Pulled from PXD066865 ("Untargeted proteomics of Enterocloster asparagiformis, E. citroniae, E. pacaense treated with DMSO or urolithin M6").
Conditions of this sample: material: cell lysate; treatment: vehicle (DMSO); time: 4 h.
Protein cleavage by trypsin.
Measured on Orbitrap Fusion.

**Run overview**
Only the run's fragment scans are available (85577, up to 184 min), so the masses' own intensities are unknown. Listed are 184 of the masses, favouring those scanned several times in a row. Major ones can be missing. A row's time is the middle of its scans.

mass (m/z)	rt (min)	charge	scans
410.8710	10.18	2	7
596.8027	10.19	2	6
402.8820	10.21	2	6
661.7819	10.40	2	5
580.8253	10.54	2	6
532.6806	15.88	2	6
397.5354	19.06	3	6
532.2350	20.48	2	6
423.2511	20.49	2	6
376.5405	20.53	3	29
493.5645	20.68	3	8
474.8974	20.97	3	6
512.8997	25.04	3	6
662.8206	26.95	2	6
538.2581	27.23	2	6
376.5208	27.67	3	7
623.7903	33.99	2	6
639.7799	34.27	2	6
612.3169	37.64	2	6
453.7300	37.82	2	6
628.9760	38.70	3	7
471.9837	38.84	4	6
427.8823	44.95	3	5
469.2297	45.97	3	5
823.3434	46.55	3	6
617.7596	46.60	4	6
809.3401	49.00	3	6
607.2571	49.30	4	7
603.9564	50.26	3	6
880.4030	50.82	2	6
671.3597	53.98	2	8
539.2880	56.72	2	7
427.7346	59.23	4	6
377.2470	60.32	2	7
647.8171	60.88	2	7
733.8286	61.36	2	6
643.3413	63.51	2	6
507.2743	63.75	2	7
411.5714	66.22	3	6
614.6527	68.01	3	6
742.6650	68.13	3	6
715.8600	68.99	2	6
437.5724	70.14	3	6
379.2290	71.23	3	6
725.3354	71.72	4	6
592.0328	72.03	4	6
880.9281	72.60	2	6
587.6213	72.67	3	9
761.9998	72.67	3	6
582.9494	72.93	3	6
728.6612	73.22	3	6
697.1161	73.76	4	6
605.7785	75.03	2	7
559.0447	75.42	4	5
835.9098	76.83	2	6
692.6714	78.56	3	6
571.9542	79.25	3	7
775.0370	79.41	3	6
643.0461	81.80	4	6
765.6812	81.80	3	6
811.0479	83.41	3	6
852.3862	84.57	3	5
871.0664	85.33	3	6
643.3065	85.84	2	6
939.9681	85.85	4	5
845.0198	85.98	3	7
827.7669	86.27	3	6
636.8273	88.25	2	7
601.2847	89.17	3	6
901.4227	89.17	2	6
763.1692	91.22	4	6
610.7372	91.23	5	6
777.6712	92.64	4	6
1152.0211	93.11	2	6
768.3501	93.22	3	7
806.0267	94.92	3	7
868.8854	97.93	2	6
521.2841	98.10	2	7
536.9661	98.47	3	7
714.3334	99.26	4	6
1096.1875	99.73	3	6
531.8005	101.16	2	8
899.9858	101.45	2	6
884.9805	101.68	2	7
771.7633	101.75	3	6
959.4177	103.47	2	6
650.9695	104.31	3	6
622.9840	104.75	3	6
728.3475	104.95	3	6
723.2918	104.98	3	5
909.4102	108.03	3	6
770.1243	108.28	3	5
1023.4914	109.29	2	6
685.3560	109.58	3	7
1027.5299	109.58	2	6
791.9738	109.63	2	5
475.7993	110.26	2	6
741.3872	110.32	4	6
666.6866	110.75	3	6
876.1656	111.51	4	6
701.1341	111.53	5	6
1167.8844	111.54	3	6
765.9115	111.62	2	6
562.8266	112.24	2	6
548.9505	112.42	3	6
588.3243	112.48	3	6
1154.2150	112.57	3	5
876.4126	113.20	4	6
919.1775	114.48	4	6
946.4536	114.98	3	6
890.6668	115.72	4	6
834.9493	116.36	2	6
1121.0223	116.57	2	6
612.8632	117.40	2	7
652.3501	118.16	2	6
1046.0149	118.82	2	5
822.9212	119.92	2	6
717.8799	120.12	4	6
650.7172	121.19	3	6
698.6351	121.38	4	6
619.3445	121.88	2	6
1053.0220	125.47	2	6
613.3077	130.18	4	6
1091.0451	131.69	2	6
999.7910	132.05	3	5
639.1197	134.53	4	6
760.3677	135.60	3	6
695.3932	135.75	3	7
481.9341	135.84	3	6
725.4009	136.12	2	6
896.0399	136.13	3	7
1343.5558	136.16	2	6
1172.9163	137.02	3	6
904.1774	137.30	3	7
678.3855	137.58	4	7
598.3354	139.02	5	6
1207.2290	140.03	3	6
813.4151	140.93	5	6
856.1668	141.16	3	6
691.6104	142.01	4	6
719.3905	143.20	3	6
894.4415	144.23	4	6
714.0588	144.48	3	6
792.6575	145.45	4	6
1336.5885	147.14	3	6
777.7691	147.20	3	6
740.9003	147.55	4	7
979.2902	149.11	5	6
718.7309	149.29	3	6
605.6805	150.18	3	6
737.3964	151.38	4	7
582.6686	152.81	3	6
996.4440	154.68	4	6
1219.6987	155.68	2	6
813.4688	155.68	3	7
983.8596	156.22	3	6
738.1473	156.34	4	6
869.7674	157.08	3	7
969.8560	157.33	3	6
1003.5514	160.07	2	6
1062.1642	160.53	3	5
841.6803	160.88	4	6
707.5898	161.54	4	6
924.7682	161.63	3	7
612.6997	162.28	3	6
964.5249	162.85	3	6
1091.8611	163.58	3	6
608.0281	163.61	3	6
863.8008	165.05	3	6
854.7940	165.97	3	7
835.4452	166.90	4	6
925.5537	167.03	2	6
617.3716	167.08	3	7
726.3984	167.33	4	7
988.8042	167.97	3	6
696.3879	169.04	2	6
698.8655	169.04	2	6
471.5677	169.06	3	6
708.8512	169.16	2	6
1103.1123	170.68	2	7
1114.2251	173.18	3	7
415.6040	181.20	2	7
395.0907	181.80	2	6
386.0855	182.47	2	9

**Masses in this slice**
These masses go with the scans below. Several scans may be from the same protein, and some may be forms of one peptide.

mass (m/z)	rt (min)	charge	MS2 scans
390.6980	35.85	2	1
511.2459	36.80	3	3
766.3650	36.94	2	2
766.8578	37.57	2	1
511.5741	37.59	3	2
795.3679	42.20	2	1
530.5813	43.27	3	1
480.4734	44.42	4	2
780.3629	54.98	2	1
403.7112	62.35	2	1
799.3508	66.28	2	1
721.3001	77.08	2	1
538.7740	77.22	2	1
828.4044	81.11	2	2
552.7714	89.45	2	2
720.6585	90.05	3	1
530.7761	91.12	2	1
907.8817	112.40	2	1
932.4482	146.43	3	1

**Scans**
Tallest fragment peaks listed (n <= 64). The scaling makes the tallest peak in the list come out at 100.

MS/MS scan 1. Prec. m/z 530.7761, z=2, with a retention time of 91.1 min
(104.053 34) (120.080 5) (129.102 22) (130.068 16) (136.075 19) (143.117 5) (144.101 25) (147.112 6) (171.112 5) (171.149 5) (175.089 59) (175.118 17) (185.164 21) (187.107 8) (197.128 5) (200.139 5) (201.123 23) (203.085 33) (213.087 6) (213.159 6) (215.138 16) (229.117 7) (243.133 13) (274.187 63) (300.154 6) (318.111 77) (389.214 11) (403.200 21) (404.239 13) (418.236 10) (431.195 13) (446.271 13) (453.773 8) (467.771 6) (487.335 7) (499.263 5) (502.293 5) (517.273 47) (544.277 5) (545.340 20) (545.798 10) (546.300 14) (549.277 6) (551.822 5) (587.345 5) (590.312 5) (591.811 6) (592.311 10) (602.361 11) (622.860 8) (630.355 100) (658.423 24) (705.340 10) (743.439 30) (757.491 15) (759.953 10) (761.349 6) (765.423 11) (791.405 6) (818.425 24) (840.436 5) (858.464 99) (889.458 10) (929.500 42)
Peaks accounted for:
ion	m/z
y1	175.12
y2	274.19
y3	389.21
y4	517.27
y5	630.36
y6	743.44
y7	858.46
y8	929.50
b2	203.09
b3	318.11
b4	431.20
b5	544.28
y4-H2O	499.26
a2	175.09
a4	403.20
DI-CO internal	201.12
DI internal	229.12
ADI internal	300.15
Imm-M	104.05
Best candidate: MADILQDVR [firm, 99%]
Protein: YgeY family selenium metabolism-linked hydrolase (WMQ36_13990, A0ABV1D6P6, Enterocloster hominis)

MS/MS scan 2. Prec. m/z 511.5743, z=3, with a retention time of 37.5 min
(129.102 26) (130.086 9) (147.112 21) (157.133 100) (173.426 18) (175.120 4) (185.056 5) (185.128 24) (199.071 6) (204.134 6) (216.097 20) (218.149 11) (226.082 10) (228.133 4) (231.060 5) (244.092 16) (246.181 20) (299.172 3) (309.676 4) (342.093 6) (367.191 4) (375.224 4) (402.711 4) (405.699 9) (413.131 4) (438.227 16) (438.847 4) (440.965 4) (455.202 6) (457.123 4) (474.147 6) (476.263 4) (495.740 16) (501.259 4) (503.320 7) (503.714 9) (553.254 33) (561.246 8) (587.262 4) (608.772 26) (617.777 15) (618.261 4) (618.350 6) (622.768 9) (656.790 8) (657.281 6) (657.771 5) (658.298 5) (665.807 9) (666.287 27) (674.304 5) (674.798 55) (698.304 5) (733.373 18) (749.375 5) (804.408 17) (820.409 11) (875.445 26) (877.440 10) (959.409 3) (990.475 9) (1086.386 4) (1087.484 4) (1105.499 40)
Peaks accounted for:
ion	m/z
y1	147.11
y2	246.18
y3	375.22
y4	503.32
y5	618.35
y5++	309.68
y6	733.37
y6++	367.19
y7	804.41
y7++	402.71
y8	875.45
y8++	438.23
y9	990.48
y9++	495.74
y10	1105.50
y10++	553.25
y11++	617.78
y12++	674.80
b2	185.13
b3	299.17
y1-H2O	129.10
y1-NH3	130.09
y10-H2O	1087.48
y11-H2O++	608.77
y12-NH3++	666.29
a2	157.13
NE-CO internal	216.10
NE-H2O internal	226.08
LN internal	228.13
N[Deamidated]D internal	231.06
NE internal	244.09
NEN[Deamidated]D internal	474.15
Best candidate: ALNEN[Deamidated]DAADDKEVK [firm, 99%]
Protein: YgeY family selenium metabolism-linked hydrolase (WMQ36_13990, A0ABV1D6P6, Enterocloster hominis)

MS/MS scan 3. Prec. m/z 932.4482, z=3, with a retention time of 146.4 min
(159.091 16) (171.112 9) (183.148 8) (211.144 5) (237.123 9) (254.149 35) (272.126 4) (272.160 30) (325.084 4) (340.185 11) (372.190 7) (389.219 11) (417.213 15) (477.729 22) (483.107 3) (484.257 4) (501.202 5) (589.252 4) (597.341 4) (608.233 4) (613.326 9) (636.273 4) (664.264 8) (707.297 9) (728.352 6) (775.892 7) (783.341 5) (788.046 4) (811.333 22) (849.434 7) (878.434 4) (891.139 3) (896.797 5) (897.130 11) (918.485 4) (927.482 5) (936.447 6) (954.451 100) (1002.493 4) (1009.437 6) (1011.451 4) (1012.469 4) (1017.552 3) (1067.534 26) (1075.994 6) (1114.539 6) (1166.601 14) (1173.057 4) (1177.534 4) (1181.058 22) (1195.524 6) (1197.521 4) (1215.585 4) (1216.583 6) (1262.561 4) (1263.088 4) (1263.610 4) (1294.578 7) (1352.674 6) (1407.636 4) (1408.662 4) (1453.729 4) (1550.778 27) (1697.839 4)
Peaks accounted for:
ion	m/z
y5	613.33
y6	728.35
y8	954.45
y8++	477.73
y9	1067.53
y10	1166.60
y11	1352.67
y12	1453.73
y13	1550.78
y13++	775.89
y14	1697.84
y14++	849.43
y16++	1011.45
y17++	1075.99
y19++	1181.06
b2	171.11
b3	272.16
y8-H2O	936.45
b3-H2O	254.15
b4-H2O	417.21
PI-CO internal	183.15
PI internal	211.14
C[+58.0055]Y internal	325.08
PIE internal	340.19
PTWV internal	484.26
PIEC[+58.0055] internal	501.20
PTWVI internal	597.34
PEDHE internal	608.23
PIEC[+58.0055]Y internal	664.26
PEDHEV internal	707.30
PIEC[+58.0055]YF internal	811.33
Imm-W	159.09
Best candidate: GLTYPIEC[+58.0055]YFPTWVIPEDHEVTK [good, 90%]
Protein: YgeY family selenium metabolism-linked hydrolase (WMQ36_13990, A0ABV1D6P6, Enterocloster hominis)

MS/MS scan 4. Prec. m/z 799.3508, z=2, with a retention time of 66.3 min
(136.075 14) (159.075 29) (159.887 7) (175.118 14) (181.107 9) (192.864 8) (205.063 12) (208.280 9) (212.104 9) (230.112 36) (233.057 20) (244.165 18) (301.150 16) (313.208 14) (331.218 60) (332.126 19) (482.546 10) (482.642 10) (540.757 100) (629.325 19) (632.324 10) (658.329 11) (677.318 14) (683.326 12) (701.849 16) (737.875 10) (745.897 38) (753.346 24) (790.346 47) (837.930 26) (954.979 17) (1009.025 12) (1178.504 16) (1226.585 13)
Peaks accounted for:
ion	m/z
y1	175.12
y2	331.22
y9++	540.76
y12++	683.33
b2	233.06
b3	332.13
y2-H2O	313.21
y10-NH3	1178.50
a2	205.06
parent-H2O++	790.35
Best candidate: C[+58.0055]AVADSC[+58.0055]SVSLDRR [good, 85%]
Protein: YgeY family selenium metabolism-linked hydrolase (WMQ36_13990, A0ABV1D6P6, Enterocloster hominis)

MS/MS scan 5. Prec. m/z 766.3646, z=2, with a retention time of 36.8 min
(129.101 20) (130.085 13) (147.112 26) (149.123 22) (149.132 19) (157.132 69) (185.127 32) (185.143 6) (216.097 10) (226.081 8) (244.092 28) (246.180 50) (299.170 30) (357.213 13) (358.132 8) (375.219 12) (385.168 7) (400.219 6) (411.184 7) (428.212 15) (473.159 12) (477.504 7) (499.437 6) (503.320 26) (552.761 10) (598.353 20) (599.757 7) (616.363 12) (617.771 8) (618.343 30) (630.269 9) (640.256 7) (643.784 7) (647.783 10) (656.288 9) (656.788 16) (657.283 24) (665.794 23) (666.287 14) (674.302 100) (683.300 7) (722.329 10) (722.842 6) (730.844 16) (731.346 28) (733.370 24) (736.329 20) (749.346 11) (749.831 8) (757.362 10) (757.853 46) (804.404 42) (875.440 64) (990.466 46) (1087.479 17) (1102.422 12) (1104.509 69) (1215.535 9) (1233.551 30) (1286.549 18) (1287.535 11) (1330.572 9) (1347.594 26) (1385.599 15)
Compared with scan 2, this peptide measures about 0.99 Da lighter. The peaks in common include that scan's y2, y3, y4, y5, y6, y7, y8 and y9. Moved by the same mass, divided by the ion's charge: that scan's y10 to 1104.51, y10++ to 552.76, y12++ to 674.30.
Peaks accounted for:
ion	m/z
y1	147.11
y2	246.18
y3	375.22
y4	503.32
y5	618.34
y6	733.37
y7	804.40
y8	875.44
y9	990.47
y10	1104.51
y10++	552.76
y11	1233.55
y12	1347.59
y12++	674.30
y13++	730.84
b2	185.13
b3	299.17
b4	428.21
b6	657.28
b12	1286.55
b13	1385.60
y1-H2O	129.10
y1-NH3	130.09
y3-H2O	357.21
y10-NH3	1087.48
y11-H2O	1215.54
y12-NH3	1330.57
y12-NH3++	665.79
y13-NH3++	722.33
b4-NH3	411.18
b6-NH3	640.26
a2	157.13
a4	400.22
parent-H2O++	757.36
parent-NH3++	757.85
NE-CO internal	216.10
NE-H2O internal	226.08
NE internal	244.09
NEN internal	358.13
NEND internal	473.16
y13++ isotope	731.35
Best candidate: ALNENDAADDKEVK [firm, 99%]
Protein: YgeY family selenium metabolism-linked hydrolase (WMQ36_13990, A0ABV1D6P6, Enterocloster hominis)

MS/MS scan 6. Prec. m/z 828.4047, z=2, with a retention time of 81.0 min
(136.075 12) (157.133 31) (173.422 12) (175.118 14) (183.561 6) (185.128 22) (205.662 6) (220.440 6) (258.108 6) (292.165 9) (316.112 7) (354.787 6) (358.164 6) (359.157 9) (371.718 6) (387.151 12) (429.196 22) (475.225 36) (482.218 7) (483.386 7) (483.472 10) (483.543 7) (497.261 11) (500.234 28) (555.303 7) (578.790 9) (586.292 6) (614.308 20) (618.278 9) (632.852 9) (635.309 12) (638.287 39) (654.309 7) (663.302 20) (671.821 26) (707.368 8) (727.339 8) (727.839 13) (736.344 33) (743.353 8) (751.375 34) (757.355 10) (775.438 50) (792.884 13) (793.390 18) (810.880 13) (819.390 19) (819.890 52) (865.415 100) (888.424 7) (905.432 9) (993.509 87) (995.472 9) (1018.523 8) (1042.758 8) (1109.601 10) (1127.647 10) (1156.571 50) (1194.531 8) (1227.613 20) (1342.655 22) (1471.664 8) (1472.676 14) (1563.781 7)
Peaks accounted for:
ion	m/z
y1	175.12
y4	475.23
y5	638.29
y6	751.38
y7	865.42
y8	993.51
y8++	497.26
y9	1156.57
y9++	578.79
y10	1227.61
y10++	614.31
y11++	671.82
y12	1471.66
y12++	736.34
y13++	792.88
b2	185.13
b4	429.20
b5	500.23
b6	663.30
b8	905.43
b9	1018.52
y12-H2O++	727.34
y12-NH3++	727.84
b5-H2O	482.22
a2	157.13
parent-H2O++	819.39
parent-NH3++	819.89
YK internal	292.17
EDA internal	316.11
Imm-Y	136.08
y13++ isotope	793.39
y12 isotope	1472.68
Best candidate: ALEDAYKNLYGNER [firm, 99%]
Protein: YgeY family selenium metabolism-linked hydrolase (WMQ36_13990, A0ABV1D6P6, Enterocloster hominis)

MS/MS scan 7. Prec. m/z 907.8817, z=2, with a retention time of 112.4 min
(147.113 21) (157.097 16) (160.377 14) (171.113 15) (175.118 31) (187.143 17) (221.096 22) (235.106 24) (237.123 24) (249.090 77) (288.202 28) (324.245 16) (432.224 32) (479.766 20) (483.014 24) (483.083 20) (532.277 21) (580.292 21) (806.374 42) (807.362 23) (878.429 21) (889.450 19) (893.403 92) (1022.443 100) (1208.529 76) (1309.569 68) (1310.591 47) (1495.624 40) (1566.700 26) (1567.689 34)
Peaks accounted for:
ion	m/z
y1	175.12
y2	288.20
y4	532.28
y6	806.37
y7	893.40
y8	1022.44
y9	1208.53
y10	1309.57
y12	1495.62
y13	1566.70
b2	249.09
a2	221.10
y13 isotope	1567.69
Best candidate: M[+15.9949]TAGETWESC[+58.0055]LDEIR [good, 90%]
Protein: YgeY family selenium metabolism-linked hydrolase (WMQ36_13990, A0ABV1D6P6, Enterocloster hominis)

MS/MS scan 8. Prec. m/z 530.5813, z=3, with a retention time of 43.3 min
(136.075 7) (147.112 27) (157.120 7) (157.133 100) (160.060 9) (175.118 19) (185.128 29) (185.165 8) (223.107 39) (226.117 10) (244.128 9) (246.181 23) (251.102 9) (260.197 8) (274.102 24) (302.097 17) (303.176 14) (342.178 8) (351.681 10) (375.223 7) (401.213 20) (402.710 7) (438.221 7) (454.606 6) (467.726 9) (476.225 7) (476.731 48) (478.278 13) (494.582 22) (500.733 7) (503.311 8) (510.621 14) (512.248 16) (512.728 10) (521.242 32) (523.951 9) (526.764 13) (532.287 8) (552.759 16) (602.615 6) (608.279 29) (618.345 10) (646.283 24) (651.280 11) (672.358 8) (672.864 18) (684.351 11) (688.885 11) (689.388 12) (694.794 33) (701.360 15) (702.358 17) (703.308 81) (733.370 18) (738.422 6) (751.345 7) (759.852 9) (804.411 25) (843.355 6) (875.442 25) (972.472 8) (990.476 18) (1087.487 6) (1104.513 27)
Peaks accounted for: none
Best candidate: unknown

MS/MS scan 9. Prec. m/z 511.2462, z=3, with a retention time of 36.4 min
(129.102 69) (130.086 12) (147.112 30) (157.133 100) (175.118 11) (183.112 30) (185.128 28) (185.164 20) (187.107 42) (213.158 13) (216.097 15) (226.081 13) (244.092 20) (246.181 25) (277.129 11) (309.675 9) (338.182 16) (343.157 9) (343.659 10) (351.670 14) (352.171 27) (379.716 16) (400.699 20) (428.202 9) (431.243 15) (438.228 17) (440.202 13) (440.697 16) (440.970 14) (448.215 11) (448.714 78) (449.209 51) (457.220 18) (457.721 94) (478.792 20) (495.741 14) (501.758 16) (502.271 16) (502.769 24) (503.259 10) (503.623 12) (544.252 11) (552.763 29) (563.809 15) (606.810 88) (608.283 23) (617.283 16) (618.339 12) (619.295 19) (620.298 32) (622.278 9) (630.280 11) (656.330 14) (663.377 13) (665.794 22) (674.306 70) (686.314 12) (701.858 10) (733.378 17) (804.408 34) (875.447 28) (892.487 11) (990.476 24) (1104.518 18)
The same neutral mass as scan 5, at another charge and at about the same time. The peaks in common include that scan's y5, y6, y7, y8, y9, y10, y10++ and y12++.
Peaks accounted for:
ion	m/z
y1	147.11
y2	246.18
y5	618.34
y5++	309.68
y6	733.38
y7	804.41
y8	875.45
y8++	438.23
y9	990.48
y9++	495.74
y10	1104.52
y10++	552.76
y11++	617.28
y12++	674.31
b2	185.13
y1-H2O	129.10
y1-NH3	130.09
y10-NH3++	544.25
y11-H2O++	608.28
y12-NH3++	665.79
a2	157.13
Best candidate: ALNENDAADDKEVK [firm, 99%]
Protein: YgeY family selenium metabolism-linked hydrolase (WMQ36_13990, A0ABV1D6P6, Enterocloster hominis)

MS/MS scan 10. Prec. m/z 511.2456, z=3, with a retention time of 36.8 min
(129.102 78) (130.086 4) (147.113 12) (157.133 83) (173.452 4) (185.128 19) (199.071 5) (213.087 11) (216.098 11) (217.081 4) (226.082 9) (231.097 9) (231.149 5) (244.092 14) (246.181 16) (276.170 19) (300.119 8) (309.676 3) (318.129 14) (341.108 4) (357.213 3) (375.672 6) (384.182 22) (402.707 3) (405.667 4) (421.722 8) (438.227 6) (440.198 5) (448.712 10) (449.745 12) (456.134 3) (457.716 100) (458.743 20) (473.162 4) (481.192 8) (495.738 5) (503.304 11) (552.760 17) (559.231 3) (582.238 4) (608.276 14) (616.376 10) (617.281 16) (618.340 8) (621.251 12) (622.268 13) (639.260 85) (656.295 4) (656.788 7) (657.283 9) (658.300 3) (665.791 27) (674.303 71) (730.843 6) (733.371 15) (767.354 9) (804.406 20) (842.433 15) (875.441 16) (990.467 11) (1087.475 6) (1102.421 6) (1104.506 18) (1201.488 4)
Same neutral mass as scan 5, at another charge and at about the same time. Recurring here: scan 5's y6, y7, y8, y9, y10, y10++, y12++ and y13++.
Peaks accounted for:
ion	m/z
y1	147.11
y2	246.18
y5	618.34
y5++	309.68
y6	733.37
y7	804.41
y7++	402.71
y8	875.44
y8++	438.23
y9	990.47
y9++	495.74
y10	1104.51
y10++	552.76
y11++	617.28
y12++	674.30
y13++	730.84
b2	185.13
b6	657.28
y1-H2O	129.10
y1-NH3	130.09
y3-H2O	357.21
y10-NH3	1087.48
y11-H2O++	608.28
y12-NH3++	665.79
a2	157.13
NE-CO internal	216.10
NE-H2O internal	226.08
NE internal	244.09
NEND internal	473.16
Best candidate: ALNENDAADDKEVK [firm, 99%]
Protein: YgeY family selenium metabolism-linked hydrolase (WMQ36_13990, A0ABV1D6P6, Enterocloster hominis)

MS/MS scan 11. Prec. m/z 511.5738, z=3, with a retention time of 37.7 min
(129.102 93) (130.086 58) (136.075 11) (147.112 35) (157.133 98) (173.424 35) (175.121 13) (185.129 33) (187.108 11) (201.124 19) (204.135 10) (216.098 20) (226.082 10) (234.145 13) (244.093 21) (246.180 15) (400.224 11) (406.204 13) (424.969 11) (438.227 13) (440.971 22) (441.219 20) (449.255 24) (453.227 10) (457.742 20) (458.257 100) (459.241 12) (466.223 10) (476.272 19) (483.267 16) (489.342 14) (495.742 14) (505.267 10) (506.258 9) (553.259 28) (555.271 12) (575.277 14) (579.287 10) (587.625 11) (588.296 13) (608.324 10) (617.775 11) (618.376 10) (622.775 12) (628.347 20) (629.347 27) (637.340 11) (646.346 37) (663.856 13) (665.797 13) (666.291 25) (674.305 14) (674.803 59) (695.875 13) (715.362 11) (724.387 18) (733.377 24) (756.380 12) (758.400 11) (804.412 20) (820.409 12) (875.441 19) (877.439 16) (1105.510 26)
The same precursor as scan 2 and at about the same time. Recurring here: scan 2's y7, y8, y8++, y9++, y10, y10++, y11++ and y12++.
Peaks accounted for:
ion	m/z
y1	147.11
y2	246.18
y6	733.38
y7	804.41
y8	875.44
y8++	438.23
y9++	495.74
y10	1105.51
y10++	553.26
y11++	617.78
y12++	674.80
b2	185.13
y1-H2O	129.10
y1-NH3	130.09
y6-H2O	715.36
y12-H2O++	665.80
y12-NH3++	666.29
a2	157.13
Best candidate: ALNEN[Deamidated]DAADDKEVK [firm, 98%]
Protein: YgeY family selenium metabolism-linked hydrolase (WMQ36_13990, A0ABV1D6P6, Enterocloster hominis)

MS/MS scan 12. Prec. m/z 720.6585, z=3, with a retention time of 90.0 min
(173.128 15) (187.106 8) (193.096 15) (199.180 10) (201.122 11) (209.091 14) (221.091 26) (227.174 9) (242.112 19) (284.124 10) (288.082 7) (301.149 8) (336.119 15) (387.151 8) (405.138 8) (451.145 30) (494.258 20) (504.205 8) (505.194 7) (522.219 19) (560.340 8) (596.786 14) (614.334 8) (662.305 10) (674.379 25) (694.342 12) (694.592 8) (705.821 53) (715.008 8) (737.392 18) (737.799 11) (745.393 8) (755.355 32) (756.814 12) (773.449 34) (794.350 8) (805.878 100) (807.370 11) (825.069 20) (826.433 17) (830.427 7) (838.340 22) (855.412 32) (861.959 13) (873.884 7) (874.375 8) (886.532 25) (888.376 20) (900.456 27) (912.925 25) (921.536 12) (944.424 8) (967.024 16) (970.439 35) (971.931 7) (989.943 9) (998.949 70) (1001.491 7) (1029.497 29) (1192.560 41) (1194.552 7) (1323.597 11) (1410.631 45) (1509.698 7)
Peaks accounted for:
ion	m/z
y4	494.26
y6	737.39
y7	900.46
y8	1029.50
y9	1192.56
y9++	596.79
y10	1323.60
y10++	662.31
y11	1410.63
y11++	705.82
y12	1509.70
y12++	755.36
y13++	805.88
y14++	855.41
y15++	912.93
y16++	970.44
y17++	998.95
b2	221.09
b3	336.12
b4	451.15
y17-H2O++	989.94
a2	193.10
VT-CO internal	173.13
VS internal	187.11
VT internal	201.12
GDD internal	288.08
GDDV internal	387.15
Best candidate: YGDDVTVSMYEYSRPSYK [firm, 99%]
Protein: YgeY family selenium metabolism-linked hydrolase (WMQ36_13990, A0ABV1D6P6, Enterocloster hominis)

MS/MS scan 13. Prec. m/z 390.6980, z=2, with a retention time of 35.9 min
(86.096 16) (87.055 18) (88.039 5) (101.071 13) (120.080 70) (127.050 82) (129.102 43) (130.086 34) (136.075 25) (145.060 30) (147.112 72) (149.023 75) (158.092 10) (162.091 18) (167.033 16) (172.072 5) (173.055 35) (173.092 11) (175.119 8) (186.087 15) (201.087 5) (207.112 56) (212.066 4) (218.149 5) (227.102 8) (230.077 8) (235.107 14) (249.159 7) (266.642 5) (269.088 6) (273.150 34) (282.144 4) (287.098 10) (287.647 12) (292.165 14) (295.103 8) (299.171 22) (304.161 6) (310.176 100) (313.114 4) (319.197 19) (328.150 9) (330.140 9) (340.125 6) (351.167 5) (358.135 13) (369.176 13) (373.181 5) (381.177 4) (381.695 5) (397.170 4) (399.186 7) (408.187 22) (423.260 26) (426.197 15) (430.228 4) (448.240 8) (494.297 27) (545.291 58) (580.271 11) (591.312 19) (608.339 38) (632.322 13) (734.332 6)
Peaks accounted for:
ion	m/z
y1	147.11
y2	310.18
y3	423.26
y4	494.30
y5	608.34
b2	173.06
b3	287.10
b4	358.14
y1-H2O	129.10
y1-NH3	130.09
y2-H2O	292.17
y5-NH3	591.31
b3-H2O	269.09
b4-H2O	340.13
a2	145.06
a4	330.14
parent-H2O++	381.70
NAI internal	299.17
Imm-L/I	86.10
Imm-N	87.06
Imm-D	88.04
Imm-Y	136.08
Best candidate: GDNAIYK [firm, 99%]
Protein: YgeY family selenium metabolism-linked hydrolase (WMQ36_13990, A0ABV1D6P6, Enterocloster hominis)

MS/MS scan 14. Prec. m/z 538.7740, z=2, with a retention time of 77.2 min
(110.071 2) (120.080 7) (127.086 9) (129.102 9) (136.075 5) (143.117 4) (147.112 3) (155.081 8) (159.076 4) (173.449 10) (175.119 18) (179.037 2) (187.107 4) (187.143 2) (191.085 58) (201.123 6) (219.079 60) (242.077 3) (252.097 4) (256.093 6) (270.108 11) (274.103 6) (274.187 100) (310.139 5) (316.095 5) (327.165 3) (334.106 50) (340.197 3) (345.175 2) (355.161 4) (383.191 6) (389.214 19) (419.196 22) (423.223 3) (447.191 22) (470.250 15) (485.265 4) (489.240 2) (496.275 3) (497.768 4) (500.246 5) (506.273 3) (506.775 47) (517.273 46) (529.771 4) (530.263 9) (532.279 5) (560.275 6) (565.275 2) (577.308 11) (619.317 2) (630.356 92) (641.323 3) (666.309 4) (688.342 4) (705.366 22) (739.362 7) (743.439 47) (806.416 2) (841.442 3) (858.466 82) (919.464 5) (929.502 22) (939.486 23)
Relative to scan 1, this peptide measures about 16.00 Da heavier. Recurring here: scan 1's y1, y2, y3, y4, y5, y6, y7 and y8. Moved by the same mass: that scan's b2 to 219.08, b3 to 334.11, b4 to 447.19, b5 to 560.28.
Peaks accounted for:
ion	m/z
y1	175.12
y2	274.19
y3	389.21
y4	517.27
y5	630.36
y6	743.44
y7	858.47
y8	929.50
b2	219.08
b3	334.11
b4	447.19
b5	560.28
y4-NH3	500.25
y7-NH3	841.44
b2-CH4SO	155.08
b3-CH4SO	270.11
b3-H2O	316.10
b4-CH4SO	383.19
b5-CH4SO	496.28
b7-CH4SO	739.36
a2	191.09
a4	419.20
a5	532.28
parent-CH4SO++	506.78
parent-H2O++	529.77
parent-NH3++	530.26
Best candidate: M[Oxidation]ADILQDVR [firm, 99%]
Protein: YgeY family selenium metabolism-linked hydrolase (WMQ36_13990, A0ABV1D6P6, Enterocloster hominis)

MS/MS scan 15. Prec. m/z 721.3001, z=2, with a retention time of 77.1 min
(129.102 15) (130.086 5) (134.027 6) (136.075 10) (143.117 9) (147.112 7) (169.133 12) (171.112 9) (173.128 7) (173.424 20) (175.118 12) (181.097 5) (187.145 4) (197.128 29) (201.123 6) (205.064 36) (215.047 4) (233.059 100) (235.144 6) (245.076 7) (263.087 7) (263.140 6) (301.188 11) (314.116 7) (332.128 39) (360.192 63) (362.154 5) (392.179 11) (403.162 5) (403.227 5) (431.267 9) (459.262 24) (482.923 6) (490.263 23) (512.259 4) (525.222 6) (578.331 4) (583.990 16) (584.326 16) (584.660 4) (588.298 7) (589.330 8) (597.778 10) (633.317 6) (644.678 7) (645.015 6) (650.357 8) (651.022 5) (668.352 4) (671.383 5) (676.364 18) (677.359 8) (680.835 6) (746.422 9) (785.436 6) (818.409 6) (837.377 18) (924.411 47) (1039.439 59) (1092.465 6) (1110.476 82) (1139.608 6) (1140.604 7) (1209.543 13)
Compared with scan 4, the neutral mass is about 156.10 Da lighter. Shared peaks include scan 4's b2, b3 and y1.
Peaks accounted for:
ion	m/z
y1	175.12
y3	403.23
y4	490.26
y5	589.33
y6	676.36
y7	837.38
y8	924.41
y9	1039.44
y10	1110.48
y11	1209.54
b2	233.06
b3	332.13
b4	403.16
y10-H2O	1092.47
b2-H2O	215.05
b3-H2O	314.12
a1	134.03
a2	205.06
AV-CO internal	143.12
AV internal	171.11
SL-CO internal	173.13
SL internal	201.12
Best candidate: C[+58.0055]AVADSC[+58.0055]SVSLDR [good, 90%]
Protein: YgeY family selenium metabolism-linked hydrolase (WMQ36_13990, A0ABV1D6P6, Enterocloster hominis)

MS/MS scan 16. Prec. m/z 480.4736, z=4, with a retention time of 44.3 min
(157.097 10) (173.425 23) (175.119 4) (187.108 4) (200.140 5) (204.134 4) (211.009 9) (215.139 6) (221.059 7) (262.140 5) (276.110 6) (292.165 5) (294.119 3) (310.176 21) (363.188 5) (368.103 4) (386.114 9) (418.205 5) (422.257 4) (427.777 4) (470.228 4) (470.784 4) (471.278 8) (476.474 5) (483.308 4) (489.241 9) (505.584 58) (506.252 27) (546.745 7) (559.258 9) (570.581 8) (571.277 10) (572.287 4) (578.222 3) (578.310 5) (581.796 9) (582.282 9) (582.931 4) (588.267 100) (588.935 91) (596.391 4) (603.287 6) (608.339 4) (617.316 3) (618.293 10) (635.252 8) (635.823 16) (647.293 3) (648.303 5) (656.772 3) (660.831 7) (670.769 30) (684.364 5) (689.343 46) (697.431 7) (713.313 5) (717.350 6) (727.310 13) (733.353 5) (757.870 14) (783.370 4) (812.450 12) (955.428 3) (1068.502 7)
Peaks accounted for:
ion	m/z
y2	310.18
y5	608.34
y10++	581.80
y11++	617.32
y12++	660.83
y13++	689.34
y14++	757.87
y14+++	505.58
y15+++	559.26
y16+++	588.27
b2	157.10
y2-H2O	292.17
SC[+58.0055]H-H2O internal	368.10
SC[+58.0055]H internal	386.11
Best candidate: GVSC[+58.0055]HGSAPERGDNAIYK [good, 90%]
Protein: YgeY family selenium metabolism-linked hydrolase (WMQ36_13990, A0ABV1D6P6, Enterocloster hominis)

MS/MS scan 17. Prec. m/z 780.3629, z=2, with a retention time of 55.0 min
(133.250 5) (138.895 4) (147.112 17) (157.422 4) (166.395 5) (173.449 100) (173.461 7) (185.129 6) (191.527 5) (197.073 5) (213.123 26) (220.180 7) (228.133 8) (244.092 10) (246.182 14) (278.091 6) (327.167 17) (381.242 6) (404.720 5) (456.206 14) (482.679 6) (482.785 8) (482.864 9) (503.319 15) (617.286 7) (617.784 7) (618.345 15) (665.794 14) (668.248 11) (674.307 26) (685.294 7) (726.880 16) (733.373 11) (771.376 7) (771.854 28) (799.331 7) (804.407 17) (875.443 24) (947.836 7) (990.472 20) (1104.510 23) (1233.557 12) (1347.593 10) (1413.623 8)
Against scan 9, the neutral mass is about 27.99 Da heavier. Shared peaks include that scan's y5, y6, y7, y8, y9, y10, y11++ and y12++. Shifted by that mass: that scan's b2 to 213.12.
Peaks accounted for:
ion	m/z
y1	147.11
y2	246.18
y4	503.32
y5	618.35
y6	733.37
y7	804.41
y8	875.44
y9	990.47
y10	1104.51
y11	1233.56
y11++	617.29
y12	1347.59
y12++	674.31
b2	213.12
b3	327.17
b4	456.21
b13	1413.62
y12-NH3++	665.79
b6-NH3	668.25
a2	185.13
parent-NH3++	771.85
LN internal	228.13
NE internal	244.09
y11++ isotope	617.78
Best candidate: [Formyl]-ALNENDAADDKEVK [good, 85%]
Protein: YgeY family selenium metabolism-linked hydrolase (WMQ36_13990, A0ABV1D6P6, Enterocloster hominis)

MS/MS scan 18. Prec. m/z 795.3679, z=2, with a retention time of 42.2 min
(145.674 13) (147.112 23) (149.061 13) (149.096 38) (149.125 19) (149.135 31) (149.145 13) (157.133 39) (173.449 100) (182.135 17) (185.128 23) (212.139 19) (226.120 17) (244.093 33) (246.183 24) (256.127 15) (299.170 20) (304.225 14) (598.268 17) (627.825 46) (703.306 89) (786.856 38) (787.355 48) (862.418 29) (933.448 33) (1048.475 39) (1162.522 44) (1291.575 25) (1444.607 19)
Against scan 9, the neutral mass is about 58.00 Da heavier. Shared peaks include that scan's b2, y1 and y2. Shifted by that mass, divided by the ion's charge: scan 9's y7 to 862.42, y8 to 933.45, y9 to 1048.48, y10 to 1162.52, y12++ to 703.31.
Peaks accounted for:
ion	m/z
y1	147.11
y2	246.18
y7	862.42
y8	933.45
y9	1048.48
y10	1162.52
y11	1291.58
y12++	703.31
b2	185.13
b3	299.17
a2	157.13
parent-NH3++	786.86
NE internal	244.09
parent-NH3++ isotope	787.36
Best candidate: ALNENDAADDK[Carboxymethyl]EVK [fair, 70%]
Protein: YgeY family selenium metabolism-linked hydrolase (WMQ36_13990, A0ABV1D6P6, Enterocloster hominis), if the peptide is right

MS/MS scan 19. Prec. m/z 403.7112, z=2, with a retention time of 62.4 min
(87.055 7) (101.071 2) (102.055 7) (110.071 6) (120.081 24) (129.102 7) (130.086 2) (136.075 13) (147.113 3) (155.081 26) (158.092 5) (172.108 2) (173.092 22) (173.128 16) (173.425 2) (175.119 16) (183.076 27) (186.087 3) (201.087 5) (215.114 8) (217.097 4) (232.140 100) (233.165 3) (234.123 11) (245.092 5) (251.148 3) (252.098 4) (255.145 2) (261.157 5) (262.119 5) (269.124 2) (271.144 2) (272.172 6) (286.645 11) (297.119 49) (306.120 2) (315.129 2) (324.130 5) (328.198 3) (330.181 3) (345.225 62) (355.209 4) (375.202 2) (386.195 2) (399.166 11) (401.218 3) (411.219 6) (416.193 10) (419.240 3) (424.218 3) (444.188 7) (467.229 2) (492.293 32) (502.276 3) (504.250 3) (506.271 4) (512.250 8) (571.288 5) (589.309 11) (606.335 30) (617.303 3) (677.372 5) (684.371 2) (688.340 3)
Peaks accounted for:
ion	m/z
y1	175.12
y2	232.14
y3	345.23
y4	492.29
y5	606.34
y6	677.37
b2	201.09
b3	315.13
y1-NH3	158.09
y2-NH3	215.11
y3-NH3	328.20
y5-NH3	589.31
b2-H2O	183.08
b3-H2O	297.12
b4-H2O	444.19
a1	102.06
a2	173.09
AN internal	186.09
NF-CO internal	234.12
NF internal	262.12
NFL internal	375.20
Imm-N	87.06
Imm-F	120.08
Best candidate: EANFLGR [firm, 99%]
Protein: YgeY family selenium metabolism-linked hydrolase (WMQ36_13990, A0ABV1D6P6, Enterocloster hominis)

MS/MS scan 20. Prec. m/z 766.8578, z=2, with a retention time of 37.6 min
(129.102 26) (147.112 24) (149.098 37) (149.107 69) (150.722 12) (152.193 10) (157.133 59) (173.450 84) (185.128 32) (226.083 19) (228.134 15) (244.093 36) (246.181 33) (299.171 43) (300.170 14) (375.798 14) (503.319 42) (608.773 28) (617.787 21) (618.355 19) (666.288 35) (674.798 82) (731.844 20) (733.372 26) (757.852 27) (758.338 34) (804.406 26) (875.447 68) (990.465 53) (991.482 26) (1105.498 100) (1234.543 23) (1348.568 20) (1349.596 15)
Same neutral mass as scan 2, in a different charge state and at about the same time. Shared peaks include that scan's y2, y4, y6, y7, y8, y9, y10 and y12++.
Peaks accounted for:
ion	m/z
y1	147.11
y2	246.18
y4	503.32
y6	733.37
y7	804.41
y8	875.45
y9	990.47
y10	1105.50
y11	1234.54
y12++	674.80
b2	185.13
b3	299.17
y1-H2O	129.10
y11-H2O++	608.77
y12-NH3++	666.29
a2	157.13
parent-H2O++	757.85
parent-NH3++	758.34
NE-H2O internal	226.08
LN internal	228.13
NE internal	244.09
Best candidate: ALNEN[Deamidated]DAADDKEVK [firm, 99%]
Protein: YgeY family selenium metabolism-linked hydrolase (WMQ36_13990, A0ABV1D6P6, Enterocloster hominis)

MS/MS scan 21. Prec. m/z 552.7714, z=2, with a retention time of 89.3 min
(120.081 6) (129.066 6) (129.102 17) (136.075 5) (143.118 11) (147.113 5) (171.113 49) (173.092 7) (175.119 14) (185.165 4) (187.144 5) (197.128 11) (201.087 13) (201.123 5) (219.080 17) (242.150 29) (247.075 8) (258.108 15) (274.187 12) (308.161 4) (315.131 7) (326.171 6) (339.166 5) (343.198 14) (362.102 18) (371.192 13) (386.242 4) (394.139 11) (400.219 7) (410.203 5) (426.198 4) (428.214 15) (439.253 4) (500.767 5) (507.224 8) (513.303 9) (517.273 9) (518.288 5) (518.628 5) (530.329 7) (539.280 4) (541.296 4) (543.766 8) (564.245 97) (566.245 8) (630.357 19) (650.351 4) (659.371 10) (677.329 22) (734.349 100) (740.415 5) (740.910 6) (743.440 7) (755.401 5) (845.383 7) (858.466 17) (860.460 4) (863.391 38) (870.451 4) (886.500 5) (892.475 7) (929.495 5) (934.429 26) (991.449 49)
Compared with scan 14, the neutral mass is about 27.99 Da heavier. Recurring here: scan 14's y1, y2, y4, y5, y6 and y7. Moved by the same mass: that scan's b2 to 247.08, b3 to 362.10.
Peaks accounted for:
ion	m/z
y1	175.12
y2	274.19
y4	517.27
y5	630.36
y6	743.44
y7	858.47
b2	247.08
b3	362.10
a2	219.08
parent-H2O++	543.77
Best candidate: [Formyl]-M[Oxidation]ADILQDVR [fair, 75%]
Protein: YgeY family selenium metabolism-linked hydrolase (WMQ36_13990, A0ABV1D6P6, Enterocloster hominis), if the peptide is right

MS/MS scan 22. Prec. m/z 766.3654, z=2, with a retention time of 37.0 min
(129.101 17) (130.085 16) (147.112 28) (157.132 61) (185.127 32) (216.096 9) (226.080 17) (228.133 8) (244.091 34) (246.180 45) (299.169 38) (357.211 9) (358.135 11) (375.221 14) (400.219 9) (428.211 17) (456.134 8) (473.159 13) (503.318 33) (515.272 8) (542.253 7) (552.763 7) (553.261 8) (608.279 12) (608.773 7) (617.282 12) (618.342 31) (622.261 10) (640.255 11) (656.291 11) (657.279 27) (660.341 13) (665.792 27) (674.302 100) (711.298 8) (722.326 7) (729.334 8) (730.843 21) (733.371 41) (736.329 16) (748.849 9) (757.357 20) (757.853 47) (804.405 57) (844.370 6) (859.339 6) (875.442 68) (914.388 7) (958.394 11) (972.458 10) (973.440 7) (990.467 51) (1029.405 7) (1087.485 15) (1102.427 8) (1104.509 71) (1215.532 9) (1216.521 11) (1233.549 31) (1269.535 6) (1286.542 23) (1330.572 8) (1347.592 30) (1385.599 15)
The same neutral mass as scan 9, in a different charge state. Shared peaks include scan 9's y6, y7, y8, y9, y10, y10++, y11++ and y12++.
Peaks accounted for:
ion	m/z
y1	147.11
y2	246.18
y3	375.22
y4	503.32
y5	618.34
y6	733.37
y7	804.41
y8	875.44
y9	990.47
y10	1104.51
y10++	552.76
y11	1233.55
y11++	617.28
y12	1347.59
y12++	674.30
y13++	730.84
b2	185.13
b3	299.17
b4	428.21
b5	542.25
b6	657.28
b10	1029.41
b12	1286.54
b13	1385.60
y1-H2O	129.10
y1-NH3	130.09
y3-H2O	357.21
y9-H2O	972.46
y9-NH3	973.44
y10-NH3	1087.49
y11-H2O	1215.53
y11-NH3	1216.52
y11-H2O++	608.28
y12-NH3	1330.57
y12-NH3++	665.79
y13-NH3++	722.33
b6-NH3	640.26
a2	157.13
a4	400.22
parent-H2O++	757.36
parent-NH3++	757.85
NE-CO internal	216.10
NE-H2O internal	226.08
LN internal	228.13
NE internal	244.09
NEN internal	358.14
NEND internal	473.16
y10++ isotope	553.26
Best candidate: ALNENDAADDKEVK [firm, 99%]
Protein: YgeY family selenium metabolism-linked hydrolase (WMQ36_13990, A0ABV1D6P6, Enterocloster hominis)

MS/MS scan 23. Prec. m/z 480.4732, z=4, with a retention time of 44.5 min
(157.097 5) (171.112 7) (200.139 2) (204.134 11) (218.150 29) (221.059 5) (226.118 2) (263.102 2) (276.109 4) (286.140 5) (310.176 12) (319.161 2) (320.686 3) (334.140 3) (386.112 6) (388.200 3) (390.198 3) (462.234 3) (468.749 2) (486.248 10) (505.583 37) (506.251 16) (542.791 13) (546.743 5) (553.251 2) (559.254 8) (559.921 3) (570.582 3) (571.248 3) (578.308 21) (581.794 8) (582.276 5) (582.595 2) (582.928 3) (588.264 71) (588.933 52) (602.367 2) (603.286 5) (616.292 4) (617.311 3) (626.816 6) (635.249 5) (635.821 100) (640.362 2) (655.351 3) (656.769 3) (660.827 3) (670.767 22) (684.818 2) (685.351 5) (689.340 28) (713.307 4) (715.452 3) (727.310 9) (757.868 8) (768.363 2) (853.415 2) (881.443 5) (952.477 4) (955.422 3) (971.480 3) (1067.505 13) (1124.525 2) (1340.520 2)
Same precursor as scan 16 and at about the same time. Recurring here: that scan's y10++, y11++, y12++, y13++, y14++, y14+++, y15+++ and y16+++.
Peaks accounted for:
ion	m/z
y2	310.18
y8++	468.75
y10++	581.79
y10+++	388.20
y11++	617.31
y12++	660.83
y13++	689.34
y14++	757.87
y14+++	505.58
y15+++	559.25
y16+++	588.26
b2	157.10
b3-H2O	226.12
SC[+58.0055]H internal	386.11
NAIY internal	462.23
Best candidate: GVSC[+58.0055]HGSAPERGDNAIYK [good, 90%]
Protein: YgeY family selenium metabolism-linked hydrolase (WMQ36_13990, A0ABV1D6P6, Enterocloster hominis)
Likely also present: AVDAIARQPEADGK/3 at m/z 480.92, with b2 171.11, y2 204.13, b3 286.14, y3 319.16, y4 390.20, y6 616.29

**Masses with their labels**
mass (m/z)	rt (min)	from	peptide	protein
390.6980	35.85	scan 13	GDNAIYK	YgeY family selenium metabolism-linked hydrolase (A0ABV1D6P6)
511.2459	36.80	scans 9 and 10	ALNENDAADDKEVK	YgeY family selenium metabolism-linked hydrolase (A0ABV1D6P6)
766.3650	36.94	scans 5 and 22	ALNENDAADDKEVK	YgeY family selenium metabolism-linked hydrolase (A0ABV1D6P6)
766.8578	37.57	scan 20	ALNEN[Deamidated]DAADDKEVK	YgeY family selenium metabolism-linked hydrolase (A0ABV1D6P6)
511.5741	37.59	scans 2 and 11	ALNEN[Deamidated]DAADDKEVK	YgeY family selenium metabolism-linked hydrolase (A0ABV1D6P6)
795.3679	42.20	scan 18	ALNENDAADDK[Carboxymethyl]EVK (uncertain)	YgeY family selenium metabolism-linked hydrolase (A0ABV1D6P6), if the peptide is right
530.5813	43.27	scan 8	no label	-
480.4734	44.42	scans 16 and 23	GVSC[+58.0055]HGSAPERGDNAIYK	YgeY family selenium metabolism-linked hydrolase (A0ABV1D6P6)
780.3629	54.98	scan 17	[Formyl]-ALNENDAADDKEVK	YgeY family selenium metabolism-linked hydrolase (A0ABV1D6P6)
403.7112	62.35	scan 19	EANFLGR	YgeY family selenium metabolism-linked hydrolase (A0ABV1D6P6)
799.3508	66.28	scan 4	C[+58.0055]AVADSC[+58.0055]SVSLDRR	YgeY family selenium metabolism-linked hydrolase (A0ABV1D6P6)
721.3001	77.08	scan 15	C[+58.0055]AVADSC[+58.0055]SVSLDR	YgeY family selenium metabolism-linked hydrolase (A0ABV1D6P6)
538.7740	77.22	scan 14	M[Oxidation]ADILQDVR	YgeY family selenium metabolism-linked hydrolase (A0ABV1D6P6)
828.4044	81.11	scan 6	ALEDAYKNLYGNER	YgeY family selenium metabolism-linked hydrolase (A0ABV1D6P6)
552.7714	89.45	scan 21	[Formyl]-M[Oxidation]ADILQDVR (uncertain)	YgeY family selenium metabolism-linked hydrolase (A0ABV1D6P6), if the peptide is right
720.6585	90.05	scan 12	YGDDVTVSMYEYSRPSYK	YgeY family selenium metabolism-linked hydrolase (A0ABV1D6P6)
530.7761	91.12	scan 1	MADILQDVR	YgeY family selenium metabolism-linked hydrolase (A0ABV1D6P6)
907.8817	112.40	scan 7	M[+15.9949]TAGETWESC[+58.0055]LDEIR	YgeY family selenium metabolism-linked hydrolase (A0ABV1D6P6)
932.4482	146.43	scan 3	GLTYPIEC[+58.0055]YFPTWVIPEDHEVTK	YgeY family selenium metabolism-linked hydrolase (A0ABV1D6P6)

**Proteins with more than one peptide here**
- Scans 1, 2, 3, 4, 5, 6, 7, 9, 10, 11, 12, 13, 14, 15, 16, 17, 19, 20, 22 and 23: 11 peptides of YgeY family selenium metabolism-linked hydrolase (WMQ36_13990, A0ABV1D6P6, Enterocloster hominis). These scans cover residues 195-235, 251-257, 273-301 and 309-363 of its 438 residues. Scans 18 and 21 may belong here too.